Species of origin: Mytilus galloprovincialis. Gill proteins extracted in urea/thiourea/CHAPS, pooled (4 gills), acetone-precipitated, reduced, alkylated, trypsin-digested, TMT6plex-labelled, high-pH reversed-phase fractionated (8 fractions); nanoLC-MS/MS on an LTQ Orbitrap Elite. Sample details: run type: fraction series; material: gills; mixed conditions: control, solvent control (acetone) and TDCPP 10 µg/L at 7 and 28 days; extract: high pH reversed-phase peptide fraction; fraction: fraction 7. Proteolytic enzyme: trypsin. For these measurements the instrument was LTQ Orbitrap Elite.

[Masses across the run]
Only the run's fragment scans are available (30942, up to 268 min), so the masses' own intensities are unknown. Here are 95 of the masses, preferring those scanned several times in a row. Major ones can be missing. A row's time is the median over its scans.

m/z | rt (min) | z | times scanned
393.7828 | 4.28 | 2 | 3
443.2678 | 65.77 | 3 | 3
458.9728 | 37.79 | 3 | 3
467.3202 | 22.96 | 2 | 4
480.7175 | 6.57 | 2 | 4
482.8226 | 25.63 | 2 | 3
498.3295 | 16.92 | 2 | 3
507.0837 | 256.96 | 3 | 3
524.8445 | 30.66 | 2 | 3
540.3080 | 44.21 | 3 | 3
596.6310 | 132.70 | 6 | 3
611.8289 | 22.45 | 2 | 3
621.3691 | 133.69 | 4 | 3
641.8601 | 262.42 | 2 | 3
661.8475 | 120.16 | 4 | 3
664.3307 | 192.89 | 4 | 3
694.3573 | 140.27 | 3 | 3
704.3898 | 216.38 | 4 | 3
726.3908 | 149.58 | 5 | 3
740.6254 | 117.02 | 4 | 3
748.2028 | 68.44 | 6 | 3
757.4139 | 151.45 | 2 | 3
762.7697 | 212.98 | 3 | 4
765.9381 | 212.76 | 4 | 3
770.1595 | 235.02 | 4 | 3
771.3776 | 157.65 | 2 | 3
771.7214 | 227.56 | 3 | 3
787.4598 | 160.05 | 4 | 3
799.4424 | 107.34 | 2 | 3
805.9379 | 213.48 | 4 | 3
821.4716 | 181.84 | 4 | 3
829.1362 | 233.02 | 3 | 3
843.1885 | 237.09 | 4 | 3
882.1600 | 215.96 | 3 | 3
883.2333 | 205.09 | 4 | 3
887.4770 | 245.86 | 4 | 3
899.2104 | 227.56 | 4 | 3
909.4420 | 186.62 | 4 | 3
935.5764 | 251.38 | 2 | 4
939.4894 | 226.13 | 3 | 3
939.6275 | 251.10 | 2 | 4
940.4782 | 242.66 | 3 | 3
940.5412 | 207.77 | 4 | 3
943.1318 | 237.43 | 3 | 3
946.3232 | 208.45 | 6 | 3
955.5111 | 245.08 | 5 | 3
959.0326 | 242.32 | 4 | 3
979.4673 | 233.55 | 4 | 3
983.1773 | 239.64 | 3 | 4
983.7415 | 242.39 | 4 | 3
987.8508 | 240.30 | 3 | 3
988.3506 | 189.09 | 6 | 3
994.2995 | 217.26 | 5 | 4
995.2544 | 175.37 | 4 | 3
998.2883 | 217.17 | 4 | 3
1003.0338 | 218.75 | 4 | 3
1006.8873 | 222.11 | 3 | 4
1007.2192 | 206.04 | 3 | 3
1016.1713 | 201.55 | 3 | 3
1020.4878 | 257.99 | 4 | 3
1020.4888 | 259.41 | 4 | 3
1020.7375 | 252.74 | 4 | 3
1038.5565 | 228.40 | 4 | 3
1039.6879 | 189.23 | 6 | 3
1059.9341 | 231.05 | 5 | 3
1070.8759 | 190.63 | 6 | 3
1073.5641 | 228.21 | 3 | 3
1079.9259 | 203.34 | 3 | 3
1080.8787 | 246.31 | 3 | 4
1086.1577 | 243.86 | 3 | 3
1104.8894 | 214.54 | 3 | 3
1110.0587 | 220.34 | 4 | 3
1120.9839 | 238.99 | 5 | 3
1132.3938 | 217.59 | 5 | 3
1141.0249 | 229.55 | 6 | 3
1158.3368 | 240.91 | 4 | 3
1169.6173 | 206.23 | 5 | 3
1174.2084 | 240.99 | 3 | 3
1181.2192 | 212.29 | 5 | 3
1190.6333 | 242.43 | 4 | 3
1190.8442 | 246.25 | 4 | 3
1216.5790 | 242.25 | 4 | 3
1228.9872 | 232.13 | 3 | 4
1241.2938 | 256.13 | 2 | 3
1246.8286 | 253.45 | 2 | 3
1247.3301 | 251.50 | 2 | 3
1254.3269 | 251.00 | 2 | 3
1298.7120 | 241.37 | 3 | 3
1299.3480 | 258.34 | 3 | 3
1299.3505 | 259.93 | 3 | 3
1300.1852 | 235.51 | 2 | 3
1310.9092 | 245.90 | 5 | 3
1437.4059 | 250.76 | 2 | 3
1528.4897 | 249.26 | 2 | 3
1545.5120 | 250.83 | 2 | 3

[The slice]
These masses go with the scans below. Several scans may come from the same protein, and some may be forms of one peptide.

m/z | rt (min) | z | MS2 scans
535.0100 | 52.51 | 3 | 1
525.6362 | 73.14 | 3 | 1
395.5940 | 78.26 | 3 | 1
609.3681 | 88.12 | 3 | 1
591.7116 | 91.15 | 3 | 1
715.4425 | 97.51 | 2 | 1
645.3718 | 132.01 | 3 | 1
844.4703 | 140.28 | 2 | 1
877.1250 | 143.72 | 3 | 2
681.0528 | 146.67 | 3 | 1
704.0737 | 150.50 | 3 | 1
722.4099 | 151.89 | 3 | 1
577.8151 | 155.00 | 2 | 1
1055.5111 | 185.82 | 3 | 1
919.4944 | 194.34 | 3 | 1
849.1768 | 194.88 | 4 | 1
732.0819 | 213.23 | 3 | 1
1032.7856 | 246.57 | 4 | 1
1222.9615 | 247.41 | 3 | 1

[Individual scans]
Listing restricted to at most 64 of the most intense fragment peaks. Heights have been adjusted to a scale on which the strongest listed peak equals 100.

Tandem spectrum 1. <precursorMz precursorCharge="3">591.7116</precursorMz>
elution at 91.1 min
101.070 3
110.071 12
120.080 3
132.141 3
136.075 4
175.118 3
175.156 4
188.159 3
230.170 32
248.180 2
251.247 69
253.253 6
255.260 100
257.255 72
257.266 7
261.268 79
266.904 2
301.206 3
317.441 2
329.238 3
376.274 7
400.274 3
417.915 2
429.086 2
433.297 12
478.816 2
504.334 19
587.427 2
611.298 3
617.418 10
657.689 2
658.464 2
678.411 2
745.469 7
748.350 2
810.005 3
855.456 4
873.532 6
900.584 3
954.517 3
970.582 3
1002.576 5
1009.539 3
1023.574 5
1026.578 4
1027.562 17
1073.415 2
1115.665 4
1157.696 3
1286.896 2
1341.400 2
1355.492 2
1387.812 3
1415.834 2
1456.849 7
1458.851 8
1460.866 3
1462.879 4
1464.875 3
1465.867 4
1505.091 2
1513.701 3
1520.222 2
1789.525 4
Peak annotations:
376.274,y1
433.297,y2
504.334,y3
617.418,y4
745.469,y5
873.532,y6
1002.576,y7
1115.665,y8
301.206,b1
658.464,b2
900.584,b4
101.070,Q immonium
230.170,intact tag
Interpretation: (+229.16)-AK(+229.16)LEQQLAGK(+229.16) (90%)
From: SLIT-ROBO Rho GTPase activating protein (MGAL_10B058231, A0A8B6C944)

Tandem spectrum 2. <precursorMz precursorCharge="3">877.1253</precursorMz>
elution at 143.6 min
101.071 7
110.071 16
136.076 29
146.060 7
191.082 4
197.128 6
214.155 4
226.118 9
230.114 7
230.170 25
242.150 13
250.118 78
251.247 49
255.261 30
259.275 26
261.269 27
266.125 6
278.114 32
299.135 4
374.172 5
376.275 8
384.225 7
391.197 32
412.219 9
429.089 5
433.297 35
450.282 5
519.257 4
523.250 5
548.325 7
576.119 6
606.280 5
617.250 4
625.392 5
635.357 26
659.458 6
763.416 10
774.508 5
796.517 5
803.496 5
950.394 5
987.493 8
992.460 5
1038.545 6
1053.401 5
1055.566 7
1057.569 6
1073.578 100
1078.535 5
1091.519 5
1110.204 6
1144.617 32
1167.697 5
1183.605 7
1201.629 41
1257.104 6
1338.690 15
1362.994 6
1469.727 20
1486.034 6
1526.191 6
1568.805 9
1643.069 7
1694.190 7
Peak annotations:
376.275,y1
433.297,y2
548.325,y3
635.357,y4
763.416,y5
1073.578,y8
1144.617,y9
1201.629,y10
1338.690,y11
1469.727,y12
1568.805,y13
278.114,b2
391.197,b3
519.257,b4
1055.566,y8-18
374.172,b3-17
250.118,a2
197.128,PV internal
214.155,LQ-28 internal
226.118,GAP internal
230.114,TQ internal
242.150,LQ internal
266.125,HGA internal
101.071,Q immonium
110.071,H immonium
136.076,Y immonium
230.170,intact tag
Interpretation: NYLQITQSLVMHGAPVNQSDGK(+229.16) (99%)
From: Uncharacterized protein (MGAL_10B005399, A0A8B6FD06)

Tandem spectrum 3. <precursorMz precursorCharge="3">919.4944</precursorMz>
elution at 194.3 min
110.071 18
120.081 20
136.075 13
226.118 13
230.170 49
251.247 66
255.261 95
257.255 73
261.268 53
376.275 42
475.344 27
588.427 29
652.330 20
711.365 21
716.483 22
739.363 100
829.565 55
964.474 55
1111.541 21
Peak annotations:
376.275,y1
475.344,y2
588.427,y3
716.483,y4
829.565,y5
652.330,b4
739.363,b5
964.474,b7
1111.541,b8
711.365,a5
226.118,PQ internal
120.081,F immonium
136.075,Y immonium
230.170,intact tag
Interpretation: (+229.16)-MYAGSPQFN(+0.98)GSGANTTILQLVK(+229.16) (65%); else (+229.16)-MYAGSPQFNGSGAN(+0.98)TTILQLVK(+229.16) (25%)
From: C1q domain-containing protein (MGAL_10B058542, A0A8B6DVP0)

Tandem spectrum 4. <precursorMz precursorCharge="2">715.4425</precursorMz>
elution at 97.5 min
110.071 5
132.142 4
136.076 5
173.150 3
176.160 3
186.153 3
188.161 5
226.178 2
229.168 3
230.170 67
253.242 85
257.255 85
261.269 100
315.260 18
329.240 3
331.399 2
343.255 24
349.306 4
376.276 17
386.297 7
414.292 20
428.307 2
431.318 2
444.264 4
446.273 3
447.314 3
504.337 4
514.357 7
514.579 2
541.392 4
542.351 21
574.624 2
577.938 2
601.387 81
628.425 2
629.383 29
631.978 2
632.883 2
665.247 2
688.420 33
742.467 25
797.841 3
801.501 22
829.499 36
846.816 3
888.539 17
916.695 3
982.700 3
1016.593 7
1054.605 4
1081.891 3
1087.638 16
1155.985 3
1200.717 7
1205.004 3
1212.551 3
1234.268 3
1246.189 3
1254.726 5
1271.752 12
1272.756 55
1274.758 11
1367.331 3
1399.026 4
Peak annotations:
376.276,y1
447.314,y2
504.337,y3
601.387,y4
688.420,y5
801.501,y6
888.539,y7
1016.593,y8
1087.638,y9
343.255,b1
414.292,b2
542.351,b3
629.383,b4
742.467,b5
829.499,b6
1054.605,b9
315.260,a1
386.297,a2
514.357,a3
230.170,intact tag
Interpretation: (+229.16)-LAQSLSPGAK(+229.16) (99%)
From: Myeloid differentiation primary response protein MyD88 (MGAL_10B070100, A0A8B6EZT9)

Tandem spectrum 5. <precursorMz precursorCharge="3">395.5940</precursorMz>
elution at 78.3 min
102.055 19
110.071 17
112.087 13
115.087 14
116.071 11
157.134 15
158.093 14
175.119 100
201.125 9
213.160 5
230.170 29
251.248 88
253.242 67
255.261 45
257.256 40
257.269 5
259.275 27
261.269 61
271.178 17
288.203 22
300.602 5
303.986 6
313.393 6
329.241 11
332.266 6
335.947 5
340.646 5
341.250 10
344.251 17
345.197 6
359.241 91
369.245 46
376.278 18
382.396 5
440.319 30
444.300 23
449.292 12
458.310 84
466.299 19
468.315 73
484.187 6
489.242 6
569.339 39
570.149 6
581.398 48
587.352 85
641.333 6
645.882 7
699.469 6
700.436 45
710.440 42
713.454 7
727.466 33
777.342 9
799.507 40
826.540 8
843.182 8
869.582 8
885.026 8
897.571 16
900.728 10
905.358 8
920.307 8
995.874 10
Peak annotations:
175.119,y1
288.203,y2
359.241,y3
458.310,y4
587.352,y5
700.436,y6
799.507,y7
727.466,b4
826.540,b5
897.571,b6
449.292,b6^2+
158.093,y1-17
271.178,y2-17
569.339,y5-18
468.315,b2-17
581.398,b3-17
710.440,b4-17
699.469,a4
869.582,a6
213.160,VL internal
102.055,E immonium
112.087,R-17 immonium
230.170,intact tag
Interpretation: (+229.16)-RVLEVAIR (99%)
From: Uncharacterized protein (MGAL_10B005399, A0A8B6FD06)

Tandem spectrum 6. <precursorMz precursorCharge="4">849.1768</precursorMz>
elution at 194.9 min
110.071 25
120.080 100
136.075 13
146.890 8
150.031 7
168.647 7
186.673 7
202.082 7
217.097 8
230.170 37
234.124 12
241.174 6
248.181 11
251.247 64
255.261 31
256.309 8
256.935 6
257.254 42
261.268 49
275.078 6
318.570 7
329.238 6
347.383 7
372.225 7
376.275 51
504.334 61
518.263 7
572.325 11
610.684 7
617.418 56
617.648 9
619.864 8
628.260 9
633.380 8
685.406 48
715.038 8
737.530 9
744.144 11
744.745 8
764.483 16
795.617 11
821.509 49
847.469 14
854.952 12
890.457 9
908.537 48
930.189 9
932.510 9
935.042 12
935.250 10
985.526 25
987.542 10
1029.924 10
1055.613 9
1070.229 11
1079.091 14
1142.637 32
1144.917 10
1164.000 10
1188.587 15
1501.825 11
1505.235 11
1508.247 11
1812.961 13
Peak annotations:
376.275,y1
504.334,y2
617.418,y3
764.483,y4
821.509,y5
908.537,y6
1055.613,y7
1142.637,y8
329.238,b1
572.325,b3
685.406,b4
985.526,b6
202.082,SN internal
110.071,H immonium
120.080,F immonium
136.075,Y immonium
230.170,intact tag
Interpretation: (+229.16)-VNEIYHSDGTLLDGSNFC(+57.02)SFSGFLQK(+229.16) (90%)
From: C1q domain-containing protein (MGAL_10B058542, A0A8B6DVP0)

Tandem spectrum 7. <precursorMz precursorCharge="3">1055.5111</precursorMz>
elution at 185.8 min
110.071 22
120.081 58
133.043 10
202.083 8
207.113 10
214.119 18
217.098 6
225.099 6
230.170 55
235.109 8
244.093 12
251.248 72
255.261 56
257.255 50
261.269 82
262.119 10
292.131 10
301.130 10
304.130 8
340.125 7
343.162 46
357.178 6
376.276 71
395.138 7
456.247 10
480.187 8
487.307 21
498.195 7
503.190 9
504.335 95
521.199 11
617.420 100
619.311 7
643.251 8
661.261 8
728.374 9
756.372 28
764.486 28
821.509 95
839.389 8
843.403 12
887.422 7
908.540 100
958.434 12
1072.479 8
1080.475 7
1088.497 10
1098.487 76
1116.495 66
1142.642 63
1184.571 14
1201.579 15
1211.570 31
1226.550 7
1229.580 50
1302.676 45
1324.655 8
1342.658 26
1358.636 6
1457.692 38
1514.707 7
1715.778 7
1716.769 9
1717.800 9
Compared with scan 6, the neutral mass is about 229.17 Da lighter. Shared peaks include that scan's y1, y2, y3, y4, y5, y6 and y8. Moved by the same mass: scan 6's b3 to 343.162, b4 to 456.247, b6 to 756.372.
Peak annotations:
376.276,y1
504.335,y2
617.420,y3
764.486,y4
821.509,y5
908.540,y6
1142.642,y8
1302.676,y9
214.119,b2
343.162,b3
456.247,b4
619.311,b5
756.372,b6
843.403,b7
958.434,b8
1116.495,b10
1229.580,b11
1342.658,b12
1457.692,b13
1514.707,b14
1715.778,b16
487.307,y2-17
1098.487,b10-18
1211.570,b11-18
1324.655,b12-18
728.374,a6
1088.497,a10
1201.579,a11
202.083,SN internal
207.113,SF-28 internal
217.098,SF-18 internal
225.099,HS internal
235.109,SF internal
244.093,NE internal
262.119,NF internal
292.131,FSG internal
301.130,YH internal
340.125,HSD internal
357.178,NEI internal
395.138,FC(+57.02)S internal
503.190,YHSD internal
110.071,H immonium
120.081,F immonium
133.043,C(cam) immonium
230.170,intact tag
1716.769,b16 isotope
Interpretation: VNEIYHSDGTLLDGSNFC(+57.02)SFSGFLQK(+229.16) (99%)
From: C1q domain-containing protein (MGAL_10B058542, A0A8B6DVP0)

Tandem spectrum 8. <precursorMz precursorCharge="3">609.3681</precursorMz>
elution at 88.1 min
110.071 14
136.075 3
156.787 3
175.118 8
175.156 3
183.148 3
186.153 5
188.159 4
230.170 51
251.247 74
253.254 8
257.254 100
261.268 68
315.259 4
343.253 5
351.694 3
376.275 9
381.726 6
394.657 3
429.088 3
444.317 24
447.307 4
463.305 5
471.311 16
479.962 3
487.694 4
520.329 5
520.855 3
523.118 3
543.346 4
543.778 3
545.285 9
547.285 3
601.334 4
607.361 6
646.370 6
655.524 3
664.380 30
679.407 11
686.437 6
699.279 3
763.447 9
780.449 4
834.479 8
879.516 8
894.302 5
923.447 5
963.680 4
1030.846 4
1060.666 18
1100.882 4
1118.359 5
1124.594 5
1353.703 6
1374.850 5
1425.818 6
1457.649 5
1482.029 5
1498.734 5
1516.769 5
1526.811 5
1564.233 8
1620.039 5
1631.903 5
Peak annotations:
376.275,y1
463.305,y2
520.329,y3
607.361,y4
664.380,y5
763.447,y6
834.479,y7
343.253,b1
471.311,b2
679.407,b4
780.449,b5
879.516,b6
646.370,y5-18
381.726,b5-18^2+
315.259,a1
110.071,H immonium
230.170,intact tag
Interpretation: (+229.16)-IQHATVLAVGSGSK(+229.16) (99%)
From: 10 kDa heat shock protein, mitochondrial (MGAL_10B046844, A0A8B6GRZ3)

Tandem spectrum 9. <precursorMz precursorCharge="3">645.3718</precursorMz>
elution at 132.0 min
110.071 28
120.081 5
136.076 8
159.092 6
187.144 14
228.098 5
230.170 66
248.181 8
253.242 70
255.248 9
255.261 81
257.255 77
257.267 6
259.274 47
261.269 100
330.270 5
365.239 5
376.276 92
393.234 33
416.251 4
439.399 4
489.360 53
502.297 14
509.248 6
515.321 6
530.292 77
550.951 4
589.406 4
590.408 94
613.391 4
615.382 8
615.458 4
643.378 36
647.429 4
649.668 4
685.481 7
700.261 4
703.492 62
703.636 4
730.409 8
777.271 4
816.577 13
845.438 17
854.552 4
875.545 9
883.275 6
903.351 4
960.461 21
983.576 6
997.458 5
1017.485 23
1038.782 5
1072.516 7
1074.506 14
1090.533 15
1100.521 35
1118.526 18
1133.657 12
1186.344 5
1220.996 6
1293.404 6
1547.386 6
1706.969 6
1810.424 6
Peak annotations:
376.276,y1
489.360,y2
590.408,y3
703.492,y4
816.577,y5
393.234,b1
530.292,b2
643.378,b3
730.409,b4
845.438,b5
960.461,b6
1017.485,b7
509.248,b7^2+
1118.526,b8
685.481,y4-18
1100.521,b8-18
365.239,a1
502.297,a2
615.382,a3
1090.533,a8
110.071,H immonium
136.076,Y immonium
230.170,intact tag
Interpretation: (+229.16)-YHLSDDGTILTIK(+229.16) (99%)
From: Ig-like domain-containing protein (MGAL_10B015536, A0A8B6GLX4)

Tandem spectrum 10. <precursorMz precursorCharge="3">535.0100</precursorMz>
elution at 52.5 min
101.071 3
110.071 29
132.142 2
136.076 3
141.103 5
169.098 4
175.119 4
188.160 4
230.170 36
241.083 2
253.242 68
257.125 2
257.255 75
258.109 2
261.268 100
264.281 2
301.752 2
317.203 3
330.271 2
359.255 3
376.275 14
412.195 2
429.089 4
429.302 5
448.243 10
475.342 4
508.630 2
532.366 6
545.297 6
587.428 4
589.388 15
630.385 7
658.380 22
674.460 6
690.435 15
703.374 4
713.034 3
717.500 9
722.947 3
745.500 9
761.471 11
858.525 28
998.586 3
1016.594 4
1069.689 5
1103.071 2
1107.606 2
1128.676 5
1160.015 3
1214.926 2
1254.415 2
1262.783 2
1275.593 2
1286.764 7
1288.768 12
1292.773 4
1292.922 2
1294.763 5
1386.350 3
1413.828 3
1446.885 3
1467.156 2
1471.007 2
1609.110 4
Peak annotations:
376.275,y1
475.342,y2
532.366,y3
589.388,y4
690.435,y5
761.471,y6
858.525,y7
1016.594,y9
587.428,b1
674.460,b2
745.500,b3
1128.676,b8
998.586,y9-18
717.500,a3
230.170,intact tag
Interpretation: (+229.16)-K(+229.16)SAPATGGVK(+229.16) (99%)
From: Histone H2A (MGAL_10B000810, A0A8B6F4A1)

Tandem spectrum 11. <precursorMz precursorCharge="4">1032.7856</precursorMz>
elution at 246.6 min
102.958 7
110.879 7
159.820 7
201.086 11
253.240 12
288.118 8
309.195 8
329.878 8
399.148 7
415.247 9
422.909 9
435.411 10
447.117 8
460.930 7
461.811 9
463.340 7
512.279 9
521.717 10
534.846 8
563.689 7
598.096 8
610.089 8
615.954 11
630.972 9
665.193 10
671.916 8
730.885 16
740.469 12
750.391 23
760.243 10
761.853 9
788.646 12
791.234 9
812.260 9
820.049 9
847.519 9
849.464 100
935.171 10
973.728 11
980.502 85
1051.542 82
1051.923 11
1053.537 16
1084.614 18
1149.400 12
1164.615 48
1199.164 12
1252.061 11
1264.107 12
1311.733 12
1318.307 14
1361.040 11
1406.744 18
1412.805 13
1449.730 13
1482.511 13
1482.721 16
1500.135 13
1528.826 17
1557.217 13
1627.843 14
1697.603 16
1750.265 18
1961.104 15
Peak annotations:
740.469,y4
1084.614,y7
1311.733,y9
1412.805,y10
1482.721,y24^2+
750.391,b5
849.464,b6
980.502,b7
1051.542,b8
1164.615,b9
288.118,EAS internal
Interpretation: (+229.16)-FQSSAVMALQEASEAYLVGLFEDTNLC(+57.02)AIHAK(+229.16)R (90%)
From: Histone H2A (MGAL_10B000810, A0A8B6F4A1)

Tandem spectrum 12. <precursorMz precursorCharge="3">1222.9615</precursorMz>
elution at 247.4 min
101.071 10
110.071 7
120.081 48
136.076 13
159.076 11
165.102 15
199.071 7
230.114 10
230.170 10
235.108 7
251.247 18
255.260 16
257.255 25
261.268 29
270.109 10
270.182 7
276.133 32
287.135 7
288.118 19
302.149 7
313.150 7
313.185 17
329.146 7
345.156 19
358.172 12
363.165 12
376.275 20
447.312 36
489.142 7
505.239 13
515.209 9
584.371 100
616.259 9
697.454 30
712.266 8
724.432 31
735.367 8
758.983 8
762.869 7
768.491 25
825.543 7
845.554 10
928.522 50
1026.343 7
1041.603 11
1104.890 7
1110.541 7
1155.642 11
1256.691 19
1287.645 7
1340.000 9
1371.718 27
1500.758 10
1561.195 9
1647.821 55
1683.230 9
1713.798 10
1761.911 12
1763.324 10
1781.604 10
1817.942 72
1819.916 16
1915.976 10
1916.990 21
Peak annotations:
376.275,y1
447.312,y2
584.371,y3
697.454,y4
768.491,y5
928.522,y6
1041.603,y7
1155.642,y8
1256.691,y9
1371.718,y10
1500.758,y11
1647.821,y12
1817.942,y14
1916.990,y15
276.133,b2
363.165,b3
505.239,b5
345.156,b3-18
159.076,SA internal
230.114,SAA internal
235.108,AY internal
270.109,EAS-18 internal
270.182,LVG internal
287.135,QSA internal
288.118,EAS internal
313.185,ALQ internal
329.146,QEA internal
358.172,QSAA internal
101.071,Q immonium
110.071,H immonium
120.081,F immonium
136.076,Y immonium
230.170,intact tag
Interpretation: FQSAAIGALQEASEAYLVGLFEDTNLC(+57.02)AIHAK(+229.16) (99%)
From: a variant or close relative of Histone H2A (MGAL_10B000810, A0A8B6F4A1)

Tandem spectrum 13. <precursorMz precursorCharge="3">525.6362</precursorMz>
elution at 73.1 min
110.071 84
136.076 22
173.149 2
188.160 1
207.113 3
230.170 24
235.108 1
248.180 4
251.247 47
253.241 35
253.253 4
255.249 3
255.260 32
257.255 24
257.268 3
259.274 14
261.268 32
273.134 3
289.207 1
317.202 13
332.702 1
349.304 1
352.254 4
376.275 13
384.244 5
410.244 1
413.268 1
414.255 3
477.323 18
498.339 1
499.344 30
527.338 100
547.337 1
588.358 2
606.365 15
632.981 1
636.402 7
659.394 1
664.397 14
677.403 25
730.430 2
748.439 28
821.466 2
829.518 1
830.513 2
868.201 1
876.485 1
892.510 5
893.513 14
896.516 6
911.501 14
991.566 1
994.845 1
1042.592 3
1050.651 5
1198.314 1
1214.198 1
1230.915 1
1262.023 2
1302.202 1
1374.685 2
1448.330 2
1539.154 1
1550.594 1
Peak annotations:
376.275,y1
477.323,y2
606.365,y3
677.403,y4
748.439,y5
911.501,y6
317.202,b1
414.255,b2
527.338,b3
664.397,b4
332.702,b4^2+
588.358,y3-18
659.394,y4-18
730.430,y5-18
289.207,a1
499.344,a3
636.402,a4
207.113,YA-28 internal
235.108,YA internal
110.071,H immonium
136.076,Y immonium
230.170,intact tag
Interpretation: (+229.16)-SPLHYAAETK(+229.16) (99%)
From: Uncharacterized protein (MGAL_10B005399, A0A8B6FD06)

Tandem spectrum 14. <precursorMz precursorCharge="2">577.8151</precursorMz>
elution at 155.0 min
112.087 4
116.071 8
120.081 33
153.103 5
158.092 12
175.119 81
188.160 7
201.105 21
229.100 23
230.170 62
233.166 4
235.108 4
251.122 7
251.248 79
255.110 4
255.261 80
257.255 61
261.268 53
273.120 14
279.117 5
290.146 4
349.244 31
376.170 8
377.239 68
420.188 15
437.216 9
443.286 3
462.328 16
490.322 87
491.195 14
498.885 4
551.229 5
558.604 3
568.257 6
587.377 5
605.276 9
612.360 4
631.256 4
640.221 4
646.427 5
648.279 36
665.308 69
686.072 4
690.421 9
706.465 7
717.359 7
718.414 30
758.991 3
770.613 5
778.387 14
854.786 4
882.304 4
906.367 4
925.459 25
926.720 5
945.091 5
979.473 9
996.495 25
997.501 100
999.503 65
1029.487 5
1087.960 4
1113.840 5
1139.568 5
Peak annotations:
175.119,y1
290.146,y2
437.216,y3
568.257,y4
665.308,y5
778.387,y6
377.239,b1
490.322,b2
587.377,b3
718.414,b4
158.092,y1-17
273.120,y2-17
420.188,y3-17
551.229,y4-17
648.279,y5-17
349.244,a1
462.328,a2
690.421,a4
201.105,PM-28 internal
229.100,PM internal
251.122,MF-28 internal
279.117,MF internal
376.170,PMF internal
491.195,PMFD internal
112.087,R-17 immonium
120.081,F immonium
230.170,intact tag
Interpretation: (+229.16)-FIPMFDR (99%)
From: 10 kDa heat shock protein, mitochondrial (MGAL_10B046844, A0A8B6GRZ3)

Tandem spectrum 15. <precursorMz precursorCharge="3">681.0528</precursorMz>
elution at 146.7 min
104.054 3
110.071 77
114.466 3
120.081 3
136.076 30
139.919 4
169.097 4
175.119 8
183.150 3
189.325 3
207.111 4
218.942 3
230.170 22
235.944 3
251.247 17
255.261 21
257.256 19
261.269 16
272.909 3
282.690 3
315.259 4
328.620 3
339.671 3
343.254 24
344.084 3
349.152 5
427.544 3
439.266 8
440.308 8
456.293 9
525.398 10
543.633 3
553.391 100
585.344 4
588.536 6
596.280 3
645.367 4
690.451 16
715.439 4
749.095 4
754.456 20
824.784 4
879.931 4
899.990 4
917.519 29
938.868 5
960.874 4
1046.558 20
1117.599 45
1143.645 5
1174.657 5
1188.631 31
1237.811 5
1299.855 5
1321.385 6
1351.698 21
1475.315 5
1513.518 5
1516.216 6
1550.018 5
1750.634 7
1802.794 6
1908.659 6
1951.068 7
Peak annotations:
175.119,y1
456.293,y4
754.456,y7
917.519,y8
1046.558,y9
1117.599,y10
1188.631,y11
1351.698,y12
343.254,b1
440.308,b2
553.391,b3
690.451,b4
439.266,y4-17
315.259,a1
525.398,a3
169.097,PA internal
349.152,YGQ internal
110.071,H immonium
136.076,Y immonium
230.170,intact tag
Interpretation: (+229.16)-IPLHYAAEYGQLPALR (99%)
From: Uncharacterized protein (MGAL_10B005399, A0A8B6FD06)

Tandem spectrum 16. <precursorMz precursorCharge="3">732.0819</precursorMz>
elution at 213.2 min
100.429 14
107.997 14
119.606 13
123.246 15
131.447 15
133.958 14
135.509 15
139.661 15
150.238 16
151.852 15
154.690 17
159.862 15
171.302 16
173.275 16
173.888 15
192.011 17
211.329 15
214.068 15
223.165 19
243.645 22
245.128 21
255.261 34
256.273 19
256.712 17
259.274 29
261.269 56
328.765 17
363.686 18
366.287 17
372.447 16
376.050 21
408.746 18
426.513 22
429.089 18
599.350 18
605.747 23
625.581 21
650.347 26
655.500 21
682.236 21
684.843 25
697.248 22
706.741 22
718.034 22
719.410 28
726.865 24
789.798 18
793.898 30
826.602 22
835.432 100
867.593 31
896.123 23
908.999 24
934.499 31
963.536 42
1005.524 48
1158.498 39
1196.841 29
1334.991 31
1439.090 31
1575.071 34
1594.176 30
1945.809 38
Peak annotations:
719.410,y4
963.536,y6
650.347,b3
835.432,b5
934.499,b6
1005.524,b7
Interpretation: (+229.16)-YAWQGVALLPFVDEK(+229.16) (90%)
From: 5'-3' exoribonuclease (MGAL_10B029655, A0A8B6HRC5)

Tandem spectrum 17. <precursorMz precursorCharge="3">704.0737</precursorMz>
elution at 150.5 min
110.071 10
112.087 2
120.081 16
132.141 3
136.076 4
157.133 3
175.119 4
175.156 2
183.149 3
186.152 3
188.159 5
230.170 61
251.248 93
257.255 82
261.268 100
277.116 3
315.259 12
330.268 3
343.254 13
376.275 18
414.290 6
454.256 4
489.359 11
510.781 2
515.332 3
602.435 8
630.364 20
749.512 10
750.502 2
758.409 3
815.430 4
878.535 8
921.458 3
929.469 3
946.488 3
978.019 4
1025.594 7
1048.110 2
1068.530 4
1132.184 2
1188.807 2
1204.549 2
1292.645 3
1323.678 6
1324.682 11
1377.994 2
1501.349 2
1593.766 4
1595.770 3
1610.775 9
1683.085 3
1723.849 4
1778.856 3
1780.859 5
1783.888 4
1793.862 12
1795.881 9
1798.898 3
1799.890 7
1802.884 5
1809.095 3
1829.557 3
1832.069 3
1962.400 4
Peak annotations:
376.275,y1
489.359,y2
602.435,y3
749.512,y4
343.254,b1
414.290,b2
515.332,b3
630.364,b4
315.259,a1
112.087,R-17 immonium
120.081,F immonium
230.170,intact tag
Interpretation: (+229.16)-IATDQGNRFEFLLK(+229.16) (99%)
From: SWI/SNF-related matrix-associated actin-dependent regulator of chromatin subfamily A member 5 (MGAL_10B068114, A0A8B6BIV9)

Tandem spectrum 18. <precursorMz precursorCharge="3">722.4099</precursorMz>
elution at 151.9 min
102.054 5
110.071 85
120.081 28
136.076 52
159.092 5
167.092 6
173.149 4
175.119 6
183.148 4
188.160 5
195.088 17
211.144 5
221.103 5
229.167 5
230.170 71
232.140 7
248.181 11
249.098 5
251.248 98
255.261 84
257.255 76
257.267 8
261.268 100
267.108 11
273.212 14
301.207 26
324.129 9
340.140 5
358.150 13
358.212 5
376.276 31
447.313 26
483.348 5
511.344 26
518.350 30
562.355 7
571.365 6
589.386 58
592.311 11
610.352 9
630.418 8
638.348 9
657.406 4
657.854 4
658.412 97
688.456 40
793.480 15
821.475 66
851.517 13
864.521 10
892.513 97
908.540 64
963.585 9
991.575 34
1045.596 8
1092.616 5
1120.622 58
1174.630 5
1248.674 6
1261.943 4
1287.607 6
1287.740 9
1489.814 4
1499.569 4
Peak annotations:
376.276,y1
447.313,y2
518.350,y3
589.386,y4
688.456,y5
851.517,y6
908.540,y7
1045.596,y8
1174.630,y9
301.207,b1
511.344,b3
658.412,b4
821.475,b5
892.513,b6
991.575,b7
1120.622,b8
657.854,b10^2+
273.212,a1
483.348,a3
630.418,a4
793.480,a5
864.521,a6
963.585,a7
167.092,HG-28 internal
183.148,PL-28 internal
195.088,HG internal
211.144,PL internal
249.098,EH-18 internal
267.108,EH internal
324.129,EHG internal
358.150,HGY internal
358.212,PLF internal
592.311,PLFYA internal
102.054,E immonium
110.071,H immonium
120.081,F immonium
136.076,Y immonium
230.170,intact tag
Interpretation: (+229.16)-APLFYAVEHGYVAAAK(+229.16) (99%)
From: Uncharacterized protein (MGAL_10B005399, A0A8B6FD06)

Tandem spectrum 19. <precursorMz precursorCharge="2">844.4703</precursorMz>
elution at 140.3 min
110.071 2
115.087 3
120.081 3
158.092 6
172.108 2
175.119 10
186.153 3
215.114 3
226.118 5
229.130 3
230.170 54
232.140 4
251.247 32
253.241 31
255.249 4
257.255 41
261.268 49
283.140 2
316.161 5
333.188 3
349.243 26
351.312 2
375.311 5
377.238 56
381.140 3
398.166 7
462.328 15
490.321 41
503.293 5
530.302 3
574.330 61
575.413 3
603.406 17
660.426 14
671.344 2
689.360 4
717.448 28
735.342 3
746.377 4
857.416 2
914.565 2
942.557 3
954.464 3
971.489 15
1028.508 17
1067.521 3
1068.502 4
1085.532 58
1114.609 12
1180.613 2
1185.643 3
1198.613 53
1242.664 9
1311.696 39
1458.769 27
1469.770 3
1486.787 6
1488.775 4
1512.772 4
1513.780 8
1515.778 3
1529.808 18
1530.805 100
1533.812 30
Peak annotations:
175.119,y1
232.140,y2
333.188,y3
503.293,y5
574.330,y6
689.360,y7
746.377,y8
971.489,y10
1028.508,y11
1085.532,y12
1198.613,y13
1311.696,y14
377.238,b1
490.321,b2
603.406,b3
660.426,b4
717.448,b5
942.557,b7
1114.609,b9
1185.643,b10
1242.664,b11
158.092,y1-17
215.114,y2-17
316.161,y3-17
671.344,y7-18
857.416,y9-17
954.464,y10-17
1067.521,y12-18
1068.502,y12-17
1180.613,y13-18
349.243,a1
462.328,a2
575.413,a3
914.565,a7
226.118,PQ internal
283.140,GPQ internal
398.166,PQGD internal
120.081,F immonium
230.170,intact tag
Interpretation: (+229.16)-FIIGGPQGDAGLTGR (99%)
From: S-adenosylmethionine synthase (MGAL_10B001377, A0A8B6BFG4)

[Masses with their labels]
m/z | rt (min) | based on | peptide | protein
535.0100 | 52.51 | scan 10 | (+229.16)-K(+229.16)SAPATGGVK(+229.16) | Histone H2A (A0A8B6F4A1)
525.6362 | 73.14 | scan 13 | (+229.16)-SPLHYAAETK(+229.16) | Uncharacterized protein (A0A8B6FD06)
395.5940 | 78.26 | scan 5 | (+229.16)-RVLEVAIR | Uncharacterized protein (A0A8B6FD06)
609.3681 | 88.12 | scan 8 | (+229.16)-IQHATVLAVGSGSK(+229.16) | 10 kDa heat shock protein, mitochondrial (A0A8B6GRZ3)
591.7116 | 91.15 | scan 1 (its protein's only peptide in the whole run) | (+229.16)-AK(+229.16)LEQQLAGK(+229.16) | SLIT-ROBO Rho GTPase activating protein (A0A8B6C944) (rests on one peptide)
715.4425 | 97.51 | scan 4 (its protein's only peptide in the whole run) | (+229.16)-LAQSLSPGAK(+229.16) | Myeloid differentiation primary response protein MyD88 (A0A8B6EZT9) (rests on one peptide)
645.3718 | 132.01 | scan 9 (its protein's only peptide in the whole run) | (+229.16)-YHLSDDGTILTIK(+229.16) | Ig-like domain-containing protein (A0A8B6GLX4) (rests on one peptide)
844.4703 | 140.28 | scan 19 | (+229.16)-FIIGGPQGDAGLTGR | S-adenosylmethionine synthase (A0A8B6BFG4)
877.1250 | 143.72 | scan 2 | NYLQITQSLVMHGAPVNQSDGK(+229.16) | Uncharacterized protein (A0A8B6FD06)
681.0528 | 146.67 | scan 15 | (+229.16)-IPLHYAAEYGQLPALR | Uncharacterized protein (A0A8B6FD06)
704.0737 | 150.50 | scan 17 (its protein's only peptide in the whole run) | (+229.16)-IATDQGNRFEFLLK(+229.16) | SWI/SNF-related matrix-associated actin-dependent regulator of chromatin subfamily A member 5 (A0A8B6BIV9) (rests on one peptide)
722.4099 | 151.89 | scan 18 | (+229.16)-APLFYAVEHGYVAAAK(+229.16) | Uncharacterized protein (A0A8B6FD06)
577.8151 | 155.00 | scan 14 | (+229.16)-FIPMFDR | 10 kDa heat shock protein, mitochondrial (A0A8B6GRZ3)
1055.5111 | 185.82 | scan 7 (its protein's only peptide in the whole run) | VNEIYHSDGTLLDGSNFC(+57.02)SFSGFLQK(+229.16) | C1q domain-containing protein (A0A8B6DVP0) (rests on one peptide)
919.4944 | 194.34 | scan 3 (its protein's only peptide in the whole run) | (+229.16)-MYAGSPQFN(+0.98)GSGANTTILQLVK(+229.16) (uncertain) | C1q domain-containing protein (A0A8B6DVP0) (rests on one peptide)
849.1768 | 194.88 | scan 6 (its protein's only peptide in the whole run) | (+229.16)-VNEIYHSDGTLLDGSNFC(+57.02)SFSGFLQK(+229.16) | C1q domain-containing protein (A0A8B6DVP0) (rests on one peptide)
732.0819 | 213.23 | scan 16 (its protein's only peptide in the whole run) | (+229.16)-YAWQGVALLPFVDEK(+229.16) | 5'-3' exoribonuclease (A0A8B6HRC5) (rests on one peptide)
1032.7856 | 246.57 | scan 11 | (+229.16)-FQSSAVMALQEASEAYLVGLFEDTNLC(+57.02)AIHAK(+229.16)R | Histone H2A (A0A8B6F4A1)
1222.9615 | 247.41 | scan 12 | FQSAAIGALQEASEAYLVGLFEDTNLC(+57.02)AIHAK(+229.16) | a variant or close relative of Histone H2A (A0A8B6F4A1)

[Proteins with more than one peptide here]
- Scans 2, 5, 13, 15 and 18: 5 peptides of Uncharacterized protein (MGAL_10B005399, A0A8B6FD06). These scans cover residues 169-184, 202-217, 277-298, 433-442 and 466-473 of its 596 residues.
- Scans 3, 6 and 7: 2 peptides of C1q domain-containing protein (MGAL_10B058542, A0A8B6DVP0). These scans cover residues 79-100 and 108-133 of its 133 residues.
- Scans 8 and 14: 2 peptides of 10 kDa heat shock protein, mitochondrial (MGAL_10B046844, A0A8B6GRZ3). These scans cover residues 8-14 and 40-53 of its 101 residues.
- Scans 10, 11 and 12: 3 peptides of Histone H2A (MGAL_10B000810, A0A8B6F4A1) or of its close relatives.